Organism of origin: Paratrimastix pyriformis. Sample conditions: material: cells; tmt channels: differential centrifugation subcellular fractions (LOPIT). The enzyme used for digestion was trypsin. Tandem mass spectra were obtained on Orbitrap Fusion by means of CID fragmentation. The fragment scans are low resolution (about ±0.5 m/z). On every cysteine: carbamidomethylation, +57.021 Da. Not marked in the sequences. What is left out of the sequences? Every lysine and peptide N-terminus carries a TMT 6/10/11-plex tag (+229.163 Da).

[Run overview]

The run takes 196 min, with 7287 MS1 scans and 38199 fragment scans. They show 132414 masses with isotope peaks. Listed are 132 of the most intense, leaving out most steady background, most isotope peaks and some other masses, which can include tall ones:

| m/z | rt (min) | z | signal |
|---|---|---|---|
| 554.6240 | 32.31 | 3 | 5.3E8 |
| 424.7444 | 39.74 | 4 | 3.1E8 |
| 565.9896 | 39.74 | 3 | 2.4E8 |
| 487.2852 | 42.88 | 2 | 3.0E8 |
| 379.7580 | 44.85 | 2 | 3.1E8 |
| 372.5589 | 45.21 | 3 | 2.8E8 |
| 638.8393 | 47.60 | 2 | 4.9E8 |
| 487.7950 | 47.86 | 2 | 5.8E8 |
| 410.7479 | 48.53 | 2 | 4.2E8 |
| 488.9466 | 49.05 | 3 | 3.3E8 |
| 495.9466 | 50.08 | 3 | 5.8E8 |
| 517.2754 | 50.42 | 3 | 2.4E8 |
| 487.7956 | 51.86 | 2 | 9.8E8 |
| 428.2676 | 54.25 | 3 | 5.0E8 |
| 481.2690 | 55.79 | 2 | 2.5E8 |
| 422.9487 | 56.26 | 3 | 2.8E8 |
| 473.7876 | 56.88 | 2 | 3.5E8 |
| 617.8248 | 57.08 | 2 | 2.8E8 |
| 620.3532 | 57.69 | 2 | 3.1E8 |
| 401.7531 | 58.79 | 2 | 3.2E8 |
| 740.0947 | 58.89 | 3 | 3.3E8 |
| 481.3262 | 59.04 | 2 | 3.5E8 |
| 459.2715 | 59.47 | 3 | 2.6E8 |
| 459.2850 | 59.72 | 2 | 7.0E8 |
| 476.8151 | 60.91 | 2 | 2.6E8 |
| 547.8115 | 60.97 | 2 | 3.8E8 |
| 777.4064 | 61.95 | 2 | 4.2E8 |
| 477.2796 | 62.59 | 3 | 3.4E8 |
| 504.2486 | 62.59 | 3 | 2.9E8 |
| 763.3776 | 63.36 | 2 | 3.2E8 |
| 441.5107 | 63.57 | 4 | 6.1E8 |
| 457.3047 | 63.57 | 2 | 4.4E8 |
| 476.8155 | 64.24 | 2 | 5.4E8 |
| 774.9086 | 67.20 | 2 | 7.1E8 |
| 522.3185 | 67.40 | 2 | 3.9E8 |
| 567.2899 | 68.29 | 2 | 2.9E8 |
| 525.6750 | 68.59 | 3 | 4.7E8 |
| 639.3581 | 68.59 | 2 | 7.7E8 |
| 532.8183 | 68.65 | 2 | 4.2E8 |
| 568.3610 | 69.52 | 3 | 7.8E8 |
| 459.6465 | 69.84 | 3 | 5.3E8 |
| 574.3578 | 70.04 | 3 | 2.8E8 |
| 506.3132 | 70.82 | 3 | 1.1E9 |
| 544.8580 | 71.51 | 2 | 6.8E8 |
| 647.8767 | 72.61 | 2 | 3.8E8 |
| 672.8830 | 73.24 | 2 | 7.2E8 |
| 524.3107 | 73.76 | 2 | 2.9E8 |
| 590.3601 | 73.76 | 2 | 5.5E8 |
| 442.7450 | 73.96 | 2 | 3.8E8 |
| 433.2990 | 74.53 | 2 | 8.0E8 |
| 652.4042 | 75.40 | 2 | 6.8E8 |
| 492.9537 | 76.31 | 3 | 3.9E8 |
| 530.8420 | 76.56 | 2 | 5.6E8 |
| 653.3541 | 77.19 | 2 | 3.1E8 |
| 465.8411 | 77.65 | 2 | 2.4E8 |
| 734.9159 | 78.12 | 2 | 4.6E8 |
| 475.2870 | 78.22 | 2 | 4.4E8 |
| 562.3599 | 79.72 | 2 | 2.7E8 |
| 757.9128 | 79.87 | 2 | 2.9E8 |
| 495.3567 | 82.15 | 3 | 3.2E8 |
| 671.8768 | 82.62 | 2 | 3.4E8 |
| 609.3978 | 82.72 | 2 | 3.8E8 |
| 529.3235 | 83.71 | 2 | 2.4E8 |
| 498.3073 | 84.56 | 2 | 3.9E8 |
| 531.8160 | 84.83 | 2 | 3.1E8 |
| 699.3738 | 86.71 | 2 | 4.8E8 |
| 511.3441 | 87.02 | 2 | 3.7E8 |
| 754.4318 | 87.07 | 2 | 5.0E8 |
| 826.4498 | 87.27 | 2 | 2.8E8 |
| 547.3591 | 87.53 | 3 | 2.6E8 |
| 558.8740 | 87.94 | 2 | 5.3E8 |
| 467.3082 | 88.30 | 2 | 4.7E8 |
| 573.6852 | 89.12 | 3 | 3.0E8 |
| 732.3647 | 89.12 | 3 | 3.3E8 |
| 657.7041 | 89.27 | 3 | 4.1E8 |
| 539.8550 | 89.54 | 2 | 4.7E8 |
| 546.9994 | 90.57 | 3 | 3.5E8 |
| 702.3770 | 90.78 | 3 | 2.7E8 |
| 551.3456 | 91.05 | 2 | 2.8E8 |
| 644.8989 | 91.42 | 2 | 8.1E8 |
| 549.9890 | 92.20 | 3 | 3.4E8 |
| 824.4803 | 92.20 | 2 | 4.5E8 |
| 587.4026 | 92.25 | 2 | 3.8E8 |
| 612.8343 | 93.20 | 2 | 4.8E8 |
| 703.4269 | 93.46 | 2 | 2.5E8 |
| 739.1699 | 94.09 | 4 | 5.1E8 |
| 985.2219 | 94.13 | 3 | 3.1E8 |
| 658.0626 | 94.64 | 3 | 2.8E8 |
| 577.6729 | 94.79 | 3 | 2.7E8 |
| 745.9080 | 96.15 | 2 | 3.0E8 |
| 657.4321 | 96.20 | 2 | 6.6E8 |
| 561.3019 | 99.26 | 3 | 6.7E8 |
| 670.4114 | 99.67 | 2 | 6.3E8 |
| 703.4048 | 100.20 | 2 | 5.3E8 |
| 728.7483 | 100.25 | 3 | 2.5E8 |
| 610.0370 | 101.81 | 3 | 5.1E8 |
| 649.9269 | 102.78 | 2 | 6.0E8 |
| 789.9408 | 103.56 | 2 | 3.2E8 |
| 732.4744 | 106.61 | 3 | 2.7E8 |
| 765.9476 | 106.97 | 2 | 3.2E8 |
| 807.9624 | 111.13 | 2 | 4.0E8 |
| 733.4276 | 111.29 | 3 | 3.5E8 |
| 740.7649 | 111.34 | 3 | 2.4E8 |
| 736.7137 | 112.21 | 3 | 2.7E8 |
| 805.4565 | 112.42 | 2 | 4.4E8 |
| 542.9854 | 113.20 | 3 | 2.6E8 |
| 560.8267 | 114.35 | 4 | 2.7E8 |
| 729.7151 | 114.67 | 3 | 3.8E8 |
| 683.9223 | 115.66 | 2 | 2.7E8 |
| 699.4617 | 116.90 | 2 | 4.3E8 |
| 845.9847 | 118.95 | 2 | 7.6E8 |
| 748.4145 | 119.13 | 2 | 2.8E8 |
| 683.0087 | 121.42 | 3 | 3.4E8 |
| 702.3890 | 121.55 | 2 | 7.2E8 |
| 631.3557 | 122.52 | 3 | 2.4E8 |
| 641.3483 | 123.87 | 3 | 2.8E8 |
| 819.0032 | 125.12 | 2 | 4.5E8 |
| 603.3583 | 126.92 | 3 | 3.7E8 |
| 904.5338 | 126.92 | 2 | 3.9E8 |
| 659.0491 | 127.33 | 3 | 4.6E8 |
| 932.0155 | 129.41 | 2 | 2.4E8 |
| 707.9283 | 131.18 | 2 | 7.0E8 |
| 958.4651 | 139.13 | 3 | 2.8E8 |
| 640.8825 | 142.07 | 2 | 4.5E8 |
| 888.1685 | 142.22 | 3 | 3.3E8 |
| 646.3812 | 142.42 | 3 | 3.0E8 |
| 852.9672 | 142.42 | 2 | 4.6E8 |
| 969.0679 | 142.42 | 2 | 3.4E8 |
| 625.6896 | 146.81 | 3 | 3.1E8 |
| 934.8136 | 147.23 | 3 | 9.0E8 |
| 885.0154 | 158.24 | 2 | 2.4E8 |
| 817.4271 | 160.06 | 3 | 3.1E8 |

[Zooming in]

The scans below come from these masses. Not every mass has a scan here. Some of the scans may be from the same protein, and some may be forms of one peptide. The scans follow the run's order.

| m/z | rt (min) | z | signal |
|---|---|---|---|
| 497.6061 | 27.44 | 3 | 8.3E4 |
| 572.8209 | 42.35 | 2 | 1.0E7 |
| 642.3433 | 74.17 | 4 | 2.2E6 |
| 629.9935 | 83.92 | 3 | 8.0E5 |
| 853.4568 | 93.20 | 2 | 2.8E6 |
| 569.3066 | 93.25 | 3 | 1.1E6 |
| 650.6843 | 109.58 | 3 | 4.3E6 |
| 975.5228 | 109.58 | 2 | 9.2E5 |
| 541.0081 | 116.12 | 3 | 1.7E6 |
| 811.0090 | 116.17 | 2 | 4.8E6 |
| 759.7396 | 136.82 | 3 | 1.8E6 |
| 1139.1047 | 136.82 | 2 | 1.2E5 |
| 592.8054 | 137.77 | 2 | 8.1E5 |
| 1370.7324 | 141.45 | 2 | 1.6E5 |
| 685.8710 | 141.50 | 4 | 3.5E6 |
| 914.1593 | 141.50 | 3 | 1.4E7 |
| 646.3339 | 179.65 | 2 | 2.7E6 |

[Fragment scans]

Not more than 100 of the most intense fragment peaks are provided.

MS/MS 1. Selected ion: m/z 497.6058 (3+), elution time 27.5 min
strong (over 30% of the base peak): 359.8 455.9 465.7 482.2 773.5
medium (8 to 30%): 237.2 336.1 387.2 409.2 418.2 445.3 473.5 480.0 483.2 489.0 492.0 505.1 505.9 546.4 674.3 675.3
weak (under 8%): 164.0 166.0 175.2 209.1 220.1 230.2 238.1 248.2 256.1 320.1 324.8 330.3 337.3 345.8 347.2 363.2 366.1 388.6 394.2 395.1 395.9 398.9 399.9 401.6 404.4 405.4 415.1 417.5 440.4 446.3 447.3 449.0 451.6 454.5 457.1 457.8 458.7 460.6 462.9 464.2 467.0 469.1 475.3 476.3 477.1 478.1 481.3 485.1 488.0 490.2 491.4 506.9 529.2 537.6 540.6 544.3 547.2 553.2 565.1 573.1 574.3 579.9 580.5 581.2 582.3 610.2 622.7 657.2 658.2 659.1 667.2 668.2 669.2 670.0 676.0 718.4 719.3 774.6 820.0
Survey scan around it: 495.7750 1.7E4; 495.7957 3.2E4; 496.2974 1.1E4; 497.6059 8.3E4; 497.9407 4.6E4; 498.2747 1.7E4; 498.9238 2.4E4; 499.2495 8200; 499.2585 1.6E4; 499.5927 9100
Fragment matches: y3 347.2 | y4 418.2 | y5 546.4 | y6 674.3 | y7 773.5 | y7^2+ 387.2 | y8^2+ 455.9 | y9^2+ 505.1 | b2 482.2 | b4 718.4 | b4^2+ 359.8 | b5^2+ 409.2 | b6^2+ 473.5 | b2 isotope 483.2 | y5 isotope 547.2 | y6 isotope 675.3 | b4 isotope 719.3 | y7 isotope 774.6
Rank 1: HDVHVQQATAR (0.99)
From: Lysine methyltransferase (PAPYR_2604, A0ABQ8UPN8)

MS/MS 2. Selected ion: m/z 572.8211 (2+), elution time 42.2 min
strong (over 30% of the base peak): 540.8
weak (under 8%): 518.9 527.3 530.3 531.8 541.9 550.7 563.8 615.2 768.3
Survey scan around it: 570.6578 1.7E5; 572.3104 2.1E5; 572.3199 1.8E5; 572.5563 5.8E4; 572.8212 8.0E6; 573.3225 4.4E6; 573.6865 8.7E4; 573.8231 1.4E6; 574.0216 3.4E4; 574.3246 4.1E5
Fragment matches: p-H2O^2+ 563.8
Rank 1: M(ox)AGVAPTPR (0.60)
From: Pyruvate:ferredoxin oxidoreductase (PAPYR_12211, A0ABQ8U3W5), if the peptide is right

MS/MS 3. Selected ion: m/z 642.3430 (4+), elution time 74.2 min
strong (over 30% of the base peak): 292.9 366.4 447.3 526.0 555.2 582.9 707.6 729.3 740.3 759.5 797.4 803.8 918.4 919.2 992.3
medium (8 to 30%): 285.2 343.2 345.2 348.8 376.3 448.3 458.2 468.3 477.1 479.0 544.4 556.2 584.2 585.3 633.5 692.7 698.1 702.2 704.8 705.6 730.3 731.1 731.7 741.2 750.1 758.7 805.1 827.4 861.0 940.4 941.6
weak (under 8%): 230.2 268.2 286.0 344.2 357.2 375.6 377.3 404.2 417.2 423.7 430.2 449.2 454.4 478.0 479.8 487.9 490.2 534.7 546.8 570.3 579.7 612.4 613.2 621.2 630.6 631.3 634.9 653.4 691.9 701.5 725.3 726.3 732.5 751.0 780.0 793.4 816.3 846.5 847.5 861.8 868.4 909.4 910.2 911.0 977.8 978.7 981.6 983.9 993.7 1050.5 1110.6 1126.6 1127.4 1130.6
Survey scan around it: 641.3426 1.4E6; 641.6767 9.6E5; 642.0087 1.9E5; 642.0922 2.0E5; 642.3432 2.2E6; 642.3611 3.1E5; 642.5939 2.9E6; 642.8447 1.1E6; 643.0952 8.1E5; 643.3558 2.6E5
Fragment matches: y1 376.3 | y2 447.3 | y3 584.2 | y3^2+ 292.9 | y4^2+ 366.4 | y5 846.5 | y7^2+ 544.4 | y8^2+ 579.7 | y10^2+ 702.2 | y11^2+ 758.7 | y12^2+ 816.3 | b5 1050.5 | b5^2+ 526.0 | b6^2+ 582.9 | b8^2+ 704.8 | b9^2+ 740.3 | b10^2+ 797.4 | b11^2+ 861.0 | b12^2+ 918.4 | b13^2+ 992.3 | b14^3+ 707.6 | b4^2+ or y10^3+ 468.3 | y1 isotope 377.3 | y2 isotope 448.3 | y3 isotope 585.3
Rank 1: YKGQN(deam)NDEALQDFHAK (0.85); YKGQNN(deam)DEALQDFHAK (0.05)
The site of the modification is ambiguous.
From: Sterol 4-C-methyltransferase strm-1 (PAPYR_9081, A0ABQ8UBX8)

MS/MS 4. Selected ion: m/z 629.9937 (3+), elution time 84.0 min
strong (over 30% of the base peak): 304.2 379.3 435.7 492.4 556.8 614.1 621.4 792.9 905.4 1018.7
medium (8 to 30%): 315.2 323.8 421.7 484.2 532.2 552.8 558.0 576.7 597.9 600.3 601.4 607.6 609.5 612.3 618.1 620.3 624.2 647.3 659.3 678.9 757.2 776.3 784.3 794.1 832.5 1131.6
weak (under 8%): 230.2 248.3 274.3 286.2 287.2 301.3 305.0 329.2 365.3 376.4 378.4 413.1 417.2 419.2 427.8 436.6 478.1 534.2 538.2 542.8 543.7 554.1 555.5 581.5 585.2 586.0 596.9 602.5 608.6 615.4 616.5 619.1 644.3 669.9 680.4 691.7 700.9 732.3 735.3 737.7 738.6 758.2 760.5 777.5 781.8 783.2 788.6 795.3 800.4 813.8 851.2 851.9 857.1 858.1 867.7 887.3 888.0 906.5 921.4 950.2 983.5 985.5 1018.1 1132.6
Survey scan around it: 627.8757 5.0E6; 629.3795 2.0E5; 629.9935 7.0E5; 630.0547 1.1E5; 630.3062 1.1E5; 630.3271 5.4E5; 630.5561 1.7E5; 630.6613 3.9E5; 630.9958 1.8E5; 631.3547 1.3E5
Fragment matches: y2 304.2 | y3 419.2 | y4 532.2 | y5 647.3 | y6 776.3 | y7 905.4 | y9 1131.6 | b1 329.2 | b3^2+ 315.2 | b4^2+ 379.3 | b5^2+ 435.7 | b6^2+ 492.4 | b7^2+ 556.8 | b8^2+ 621.4 | b9^2+ 678.9 | b11^2+ 792.9 | y2-H2O 286.2 | y2-NH3 287.2 | a1 301.3 | a3 601.4 | b8-H2O^2+ or b3-NH3 612.3 | p-H2O^3+ 624.2 | y6 isotope 777.5 | y7 isotope 906.5 | y9 isotope 1132.6
Rank 1: VYHQLLQ(deam)EDIDER (0.99)
From: Pyruvate:ferredoxin oxidoreductase (PAPYR_12211, A0ABQ8U3W5)

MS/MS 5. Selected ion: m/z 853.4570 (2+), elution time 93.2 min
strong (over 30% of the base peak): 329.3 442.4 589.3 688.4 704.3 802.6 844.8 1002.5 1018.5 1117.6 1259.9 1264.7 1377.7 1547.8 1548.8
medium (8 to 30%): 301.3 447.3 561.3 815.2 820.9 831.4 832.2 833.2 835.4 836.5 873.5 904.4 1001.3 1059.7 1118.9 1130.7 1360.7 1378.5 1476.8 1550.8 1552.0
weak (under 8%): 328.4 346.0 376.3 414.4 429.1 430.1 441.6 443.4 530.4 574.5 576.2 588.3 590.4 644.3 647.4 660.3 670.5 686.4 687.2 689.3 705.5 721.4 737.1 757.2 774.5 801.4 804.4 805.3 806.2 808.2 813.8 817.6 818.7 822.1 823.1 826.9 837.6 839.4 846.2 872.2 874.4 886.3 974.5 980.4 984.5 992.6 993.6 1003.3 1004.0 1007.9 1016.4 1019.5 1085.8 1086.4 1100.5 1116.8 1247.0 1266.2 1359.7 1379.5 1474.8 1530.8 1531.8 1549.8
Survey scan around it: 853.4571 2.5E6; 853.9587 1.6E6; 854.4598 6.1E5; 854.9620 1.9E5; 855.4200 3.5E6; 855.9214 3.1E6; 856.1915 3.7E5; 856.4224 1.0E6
Fragment matches: y4 447.3 | y5 576.2 | y6 647.4 | y7 704.3 | y8 833.2 | y9 904.4 | y10 1018.5 | y11 1117.6 | y12 1264.7 | y13 1377.7 | b1 329.3 | b2 442.4 | b3 589.3 | b4 688.4 | b5 802.6 | b6 873.5 | b7 1002.5 | b8 1059.7 | b9 1130.7 | b10 1259.9 | b11 1360.7 | b12 1474.8 | y7-H2O 686.4 | y7-NH3 687.2 | y10-NH3 1001.3 | y11-NH3 1100.5 | y13-H2O 1359.7 | b4-H2O 670.5 | b7-H2O 984.5 | a1 301.3 | a2 414.4 | a3 561.3 | a5 774.5 | p-H2O^2+ 844.8 | b2 isotope 443.4 | b3 isotope 590.4 | b4 isotope 689.3 | y7 isotope 705.5 | b6 isotope 874.4 | y10 isotope 1019.5 | y13 isotope 1378.5
Rank 1: VLFVNAEGAETNGR (0.99)
From: Phospholipid/glycerol acyltransferase domain-containing protein (PAPYR_1783, A0ABQ8US52)

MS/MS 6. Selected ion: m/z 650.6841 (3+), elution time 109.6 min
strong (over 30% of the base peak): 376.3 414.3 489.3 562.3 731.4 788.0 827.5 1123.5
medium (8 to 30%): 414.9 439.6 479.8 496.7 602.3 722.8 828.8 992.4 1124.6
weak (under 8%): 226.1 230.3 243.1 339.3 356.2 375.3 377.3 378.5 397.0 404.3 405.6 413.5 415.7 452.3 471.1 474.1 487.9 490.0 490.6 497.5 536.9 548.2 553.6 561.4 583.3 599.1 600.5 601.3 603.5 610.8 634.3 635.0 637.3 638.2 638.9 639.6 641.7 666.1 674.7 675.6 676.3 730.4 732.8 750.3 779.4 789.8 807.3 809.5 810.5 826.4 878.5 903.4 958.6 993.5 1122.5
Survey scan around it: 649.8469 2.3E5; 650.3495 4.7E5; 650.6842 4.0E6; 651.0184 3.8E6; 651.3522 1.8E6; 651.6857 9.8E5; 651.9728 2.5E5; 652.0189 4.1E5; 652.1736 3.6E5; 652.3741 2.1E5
Fragment matches: y1 376.3 | y2 489.3 | y4 730.4 | y5 827.5 | y5^2+ 414.3 | y6^2+ 479.8 | y7^2+ 536.9 | b3 637.3 | b4 750.3 | b5 807.3 | b6 878.5 | b6^2+ 439.6 | b7 992.4 | b7^2+ 496.7 | b8 1123.5 | b8^2+ 562.3 | b9^2+ 610.8 | b11^2+ 731.4 | b12^2+ 788.0 | b7-H2O^2+ 487.9 | b11-H2O^2+ or b11-NH3^2+ 722.8 | y1 isotope 377.3 | b3 isotope 638.2 | b7 isotope 993.5 | b8 isotope 1124.6
Rank 1: SCCLGANMPQLLK (0.99)
From: Pyruvate:ferredoxin oxidoreductase (PAPYR_12211, A0ABQ8U3W5)

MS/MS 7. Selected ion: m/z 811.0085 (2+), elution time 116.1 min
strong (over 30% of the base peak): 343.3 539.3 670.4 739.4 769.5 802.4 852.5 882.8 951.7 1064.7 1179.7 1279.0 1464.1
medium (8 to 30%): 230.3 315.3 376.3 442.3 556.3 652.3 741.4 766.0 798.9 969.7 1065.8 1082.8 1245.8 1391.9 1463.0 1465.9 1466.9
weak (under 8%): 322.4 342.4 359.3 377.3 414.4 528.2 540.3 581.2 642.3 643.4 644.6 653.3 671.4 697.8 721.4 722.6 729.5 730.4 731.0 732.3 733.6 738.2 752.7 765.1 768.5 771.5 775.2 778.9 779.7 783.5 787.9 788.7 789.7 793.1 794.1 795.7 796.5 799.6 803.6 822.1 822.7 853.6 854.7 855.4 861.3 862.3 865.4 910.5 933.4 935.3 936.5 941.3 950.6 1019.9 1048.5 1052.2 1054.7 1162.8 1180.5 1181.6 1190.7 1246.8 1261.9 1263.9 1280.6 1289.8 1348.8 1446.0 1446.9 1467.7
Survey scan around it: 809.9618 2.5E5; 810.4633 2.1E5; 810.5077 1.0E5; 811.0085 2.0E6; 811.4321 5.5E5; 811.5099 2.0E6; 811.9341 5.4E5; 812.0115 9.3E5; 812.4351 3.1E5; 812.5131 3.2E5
Fragment matches: y1 376.3 | y2 539.3 | y4 739.4 | y5 852.5 | y6 951.7 | y8 1179.7 | y9 1279.0 | b1 343.3 | b2 442.3 | b3 556.3 | b4 670.4 | b5 769.5 | b6 882.8 | b7 969.7 | b8 1082.8 | b9 1245.8 | y1-NH3 359.3 | y4-H2O 721.4 | y8-NH3 1162.8 | y9-NH3 1261.9 | b8-H2O 1064.7 | a1 315.3 | a2 414.4 | a5 741.4 | y3 or b4-H2O 652.3 | p-H2O^2+ 802.4 | y1 isotope 377.3 | y2 isotope 540.3 | b4 isotope 671.4 | y4-H2O isotope 722.6 | y5 isotope 853.6 | b9 isotope 1246.8
Rank 1: IVNNVISIYK (0.99)
From: Sterol 4-C-methyltransferase strm-1 (PAPYR_9081, A0ABQ8UBX8)

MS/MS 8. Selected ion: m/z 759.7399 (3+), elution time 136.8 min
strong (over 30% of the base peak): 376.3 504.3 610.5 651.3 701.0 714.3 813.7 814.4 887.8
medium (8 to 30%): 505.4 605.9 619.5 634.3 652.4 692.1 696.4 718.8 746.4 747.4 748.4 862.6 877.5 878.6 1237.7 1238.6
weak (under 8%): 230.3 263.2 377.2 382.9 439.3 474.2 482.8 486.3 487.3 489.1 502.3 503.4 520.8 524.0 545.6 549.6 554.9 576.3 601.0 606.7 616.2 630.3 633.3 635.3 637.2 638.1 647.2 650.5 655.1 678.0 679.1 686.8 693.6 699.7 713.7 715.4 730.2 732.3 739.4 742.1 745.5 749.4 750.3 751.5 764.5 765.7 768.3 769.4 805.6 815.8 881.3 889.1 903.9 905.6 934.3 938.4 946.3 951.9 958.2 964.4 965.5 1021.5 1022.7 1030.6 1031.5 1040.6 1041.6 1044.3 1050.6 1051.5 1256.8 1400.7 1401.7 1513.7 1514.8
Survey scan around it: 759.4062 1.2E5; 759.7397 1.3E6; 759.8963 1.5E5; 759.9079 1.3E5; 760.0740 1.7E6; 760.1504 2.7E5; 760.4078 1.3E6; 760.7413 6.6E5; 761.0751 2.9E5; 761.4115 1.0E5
Fragment matches: y1 376.3 | y2 504.3 | y3 651.3 | y4 764.5 | y6 1040.6 | y8 1256.8 | b4 576.3 | b5 633.3 | b6 746.4 | b7 877.5 | b8 964.4 | b8^2+ 482.8 | b9 1021.5 | b10^2+ 554.9 | b11 1237.7 | b11^2+ 619.5 | b13 1513.7 | b14^2+ 813.7 | b15^2+ 887.8 | y2-H2O 486.3 | y2-NH3 487.3 | b11-H2O^2+ 610.5 | b13-H2O^2+ 748.4 | b12-H2O^2+ or y10-H2O^2+ 692.1 | y10^2+ or b12^2+ 701.0 | y1 isotope 377.2 | y2 isotope 505.4 | y3 isotope 652.4 | b6 isotope 747.4 | b7 isotope 878.6 | b8 isotope 965.5 | y6 isotope 1041.6 | b11 isotope 1238.6
Rank 1: AGSMGIMSGSEYLIFQK (0.99)
From: Sterol 4-C-methyltransferase strm-1 (PAPYR_9081, A0ABQ8UBX8)

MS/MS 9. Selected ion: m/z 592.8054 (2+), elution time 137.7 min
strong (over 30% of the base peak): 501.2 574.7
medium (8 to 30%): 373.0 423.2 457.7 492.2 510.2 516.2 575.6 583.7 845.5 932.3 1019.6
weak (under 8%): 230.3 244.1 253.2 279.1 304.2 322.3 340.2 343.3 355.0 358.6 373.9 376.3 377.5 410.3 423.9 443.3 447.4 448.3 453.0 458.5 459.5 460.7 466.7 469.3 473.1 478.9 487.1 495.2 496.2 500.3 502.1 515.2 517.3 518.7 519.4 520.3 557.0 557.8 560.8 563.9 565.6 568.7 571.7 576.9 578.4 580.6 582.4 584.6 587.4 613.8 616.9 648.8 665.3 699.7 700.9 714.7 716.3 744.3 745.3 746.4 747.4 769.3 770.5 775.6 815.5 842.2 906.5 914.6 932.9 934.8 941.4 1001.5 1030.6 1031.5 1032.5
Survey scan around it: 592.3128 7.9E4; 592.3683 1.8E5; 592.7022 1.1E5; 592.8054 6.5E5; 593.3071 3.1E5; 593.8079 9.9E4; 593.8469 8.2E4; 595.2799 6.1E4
Fragment matches: y2 253.2 | y3 340.2 | y4 469.3 | b1 343.3 | b3 587.4 | b5 845.5 | b7 1019.6 | b6-H2O 914.6 | b7-H2O 1001.5 | p-H2O^2+ 583.7
Rank 1: LPFEESSF (0.99)
From: Sterol 4-C-methyltransferase strm-1 (PAPYR_9081, A0ABQ8UBX8)

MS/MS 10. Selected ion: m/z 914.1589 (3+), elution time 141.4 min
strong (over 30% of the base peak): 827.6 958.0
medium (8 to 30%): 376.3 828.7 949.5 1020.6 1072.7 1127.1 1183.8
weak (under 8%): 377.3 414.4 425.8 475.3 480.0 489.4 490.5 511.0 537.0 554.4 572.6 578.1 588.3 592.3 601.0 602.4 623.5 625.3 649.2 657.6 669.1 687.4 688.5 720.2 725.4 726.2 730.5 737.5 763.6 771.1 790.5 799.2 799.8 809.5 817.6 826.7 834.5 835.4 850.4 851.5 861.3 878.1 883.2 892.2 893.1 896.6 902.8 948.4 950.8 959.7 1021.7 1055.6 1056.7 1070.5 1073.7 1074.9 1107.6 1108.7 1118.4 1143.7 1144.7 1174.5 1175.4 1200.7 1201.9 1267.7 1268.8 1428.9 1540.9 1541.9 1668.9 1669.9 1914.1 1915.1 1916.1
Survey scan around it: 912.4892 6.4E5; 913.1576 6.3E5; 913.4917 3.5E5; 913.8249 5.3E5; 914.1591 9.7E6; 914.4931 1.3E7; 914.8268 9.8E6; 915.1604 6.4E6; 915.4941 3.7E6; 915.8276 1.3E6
Against scan 6, this peptide measures about 790.42 Da heavier. Shared peaks include scan 6's y1, y2, y5, y5^2+ and y6^2+. Moved by the same mass, divided by the ion's charge: that scan's b4 to 1540.9 (b12 here), b6 to 1668.9 (b14 here), b7^2+ to 892.2 (b15^2+ here), b8^2+ to 958.0 (b16^2+ here).
Fragment matches: y1 376.3 | y2 489.4 | y3 602.4 | y5 827.6 | y5^2+ 414.4 | y6^2+ 480.0 | y7 1072.7 | y8 1143.7 | y9 1200.7 | y9^2+ 601.0 | b5 687.4 | b6 850.4 | b7 949.5 | b8 1020.6 | b9 1107.6 | b12 1540.9 | b14 1668.9 | b15^2+ 892.2 | b16^2+ 958.0 | y5-H2O 809.5 | y1 isotope 377.3 | y2 isotope 490.5 | b5 isotope 688.5 | y5 isotope 828.7 | b6 isotope 851.5 | b8 isotope 1021.7 | y7 isotope 1073.7 | y8 isotope 1144.7 | b12 isotope 1541.9 | b14 isotope 1669.9
Rank 1: SLGTVYVASCCLGANMPQLLK (0.99)
From: Pyruvate:ferredoxin oxidoreductase (PAPYR_12211, A0ABQ8U3W5)

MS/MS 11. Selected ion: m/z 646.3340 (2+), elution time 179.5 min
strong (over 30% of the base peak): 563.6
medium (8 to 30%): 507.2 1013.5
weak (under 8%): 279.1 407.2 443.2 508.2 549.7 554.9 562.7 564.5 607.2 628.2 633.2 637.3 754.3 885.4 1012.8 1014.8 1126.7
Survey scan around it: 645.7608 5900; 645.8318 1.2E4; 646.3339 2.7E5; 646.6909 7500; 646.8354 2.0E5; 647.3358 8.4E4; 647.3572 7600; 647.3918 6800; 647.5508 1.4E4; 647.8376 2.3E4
Fragment matches: y2 279.1 | y3 407.2 | b3 607.2 | b4 754.3 | b5 885.4 | b6 1013.5 | b6^2+ 507.2 | p-H2O^2+ 637.3
Rank 1: FTEFMQIF (0.99)
From: Sterol 4-C-methyltransferase strm-1 (PAPYR_9081, A0ABQ8UBX8)

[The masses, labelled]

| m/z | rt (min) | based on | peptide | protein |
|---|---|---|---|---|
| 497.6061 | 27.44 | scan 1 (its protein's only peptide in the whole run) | HDVHVQQATAR | Lysine methyltransferase (A0ABQ8UPN8) (rests on one peptide) |
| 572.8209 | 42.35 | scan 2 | M(ox)AGVAPTPR (uncertain) | Pyruvate:ferredoxin oxidoreductase (A0ABQ8U3W5), if the peptide is right |
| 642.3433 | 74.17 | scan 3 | YKGQN(deam)NDEALQDFHAK (site uncertain) | Sterol 4-C-methyltransferase strm-1 (A0ABQ8UBX8) |
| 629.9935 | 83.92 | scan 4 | VYHQLLQ(deam)EDIDER | Pyruvate:ferredoxin oxidoreductase (A0ABQ8U3W5) |
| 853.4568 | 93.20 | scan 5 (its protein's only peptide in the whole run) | VLFVNAEGAETNGR | Phospholipid/glycerol acyltransferase domain-containing protein (A0ABQ8US52) (rests on one peptide) |
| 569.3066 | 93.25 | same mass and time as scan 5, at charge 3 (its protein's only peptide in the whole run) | VLFVNAEGAETNGR | Phospholipid/glycerol acyltransferase domain-containing protein (A0ABQ8US52) (rests on one peptide) |
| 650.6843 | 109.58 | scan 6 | SCCLGANMPQLLK | Pyruvate:ferredoxin oxidoreductase (A0ABQ8U3W5) |
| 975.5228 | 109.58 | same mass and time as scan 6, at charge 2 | SCCLGANMPQLLK | Pyruvate:ferredoxin oxidoreductase (A0ABQ8U3W5) |
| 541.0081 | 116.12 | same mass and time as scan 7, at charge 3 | IVNNVISIYK | Sterol 4-C-methyltransferase strm-1 (A0ABQ8UBX8) |
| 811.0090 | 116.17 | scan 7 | IVNNVISIYK | Sterol 4-C-methyltransferase strm-1 (A0ABQ8UBX8) |
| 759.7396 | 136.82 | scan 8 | AGSMGIMSGSEYLIFQK | Sterol 4-C-methyltransferase strm-1 (A0ABQ8UBX8) |
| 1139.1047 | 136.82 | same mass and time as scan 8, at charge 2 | AGSMGIMSGSEYLIFQK | Sterol 4-C-methyltransferase strm-1 (A0ABQ8UBX8) |
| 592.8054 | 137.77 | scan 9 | LPFEESSF | Sterol 4-C-methyltransferase strm-1 (A0ABQ8UBX8) |
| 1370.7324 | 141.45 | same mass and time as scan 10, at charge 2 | SLGTVYVASCCLGANMPQLLK | Pyruvate:ferredoxin oxidoreductase (A0ABQ8U3W5) |
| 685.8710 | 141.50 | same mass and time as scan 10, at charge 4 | SLGTVYVASCCLGANMPQLLK | Pyruvate:ferredoxin oxidoreductase (A0ABQ8U3W5) |
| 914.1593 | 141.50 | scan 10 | SLGTVYVASCCLGANMPQLLK | Pyruvate:ferredoxin oxidoreductase (A0ABQ8U3W5) |
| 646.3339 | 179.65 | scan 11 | FTEFMQIF | Sterol 4-C-methyltransferase strm-1 (A0ABQ8UBX8) |

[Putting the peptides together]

- Scans 3, 7, 8, 9 and 11: 5 peptides of Sterol 4-C-methyltransferase strm-1 (PAPYR_9081, A0ABQ8UBX8). These scans cover residues 91-106, 177-184 and 318-352 of its 359 residues.
- Scans 4, 6 and 10: 3 peptides of Pyruvate:ferredoxin oxidoreductase (PAPYR_12211, A0ABQ8U3W5). These scans cover residues 1759-1779 and 1804-1816 of its 1870 residues. Scan 2 may belong here too.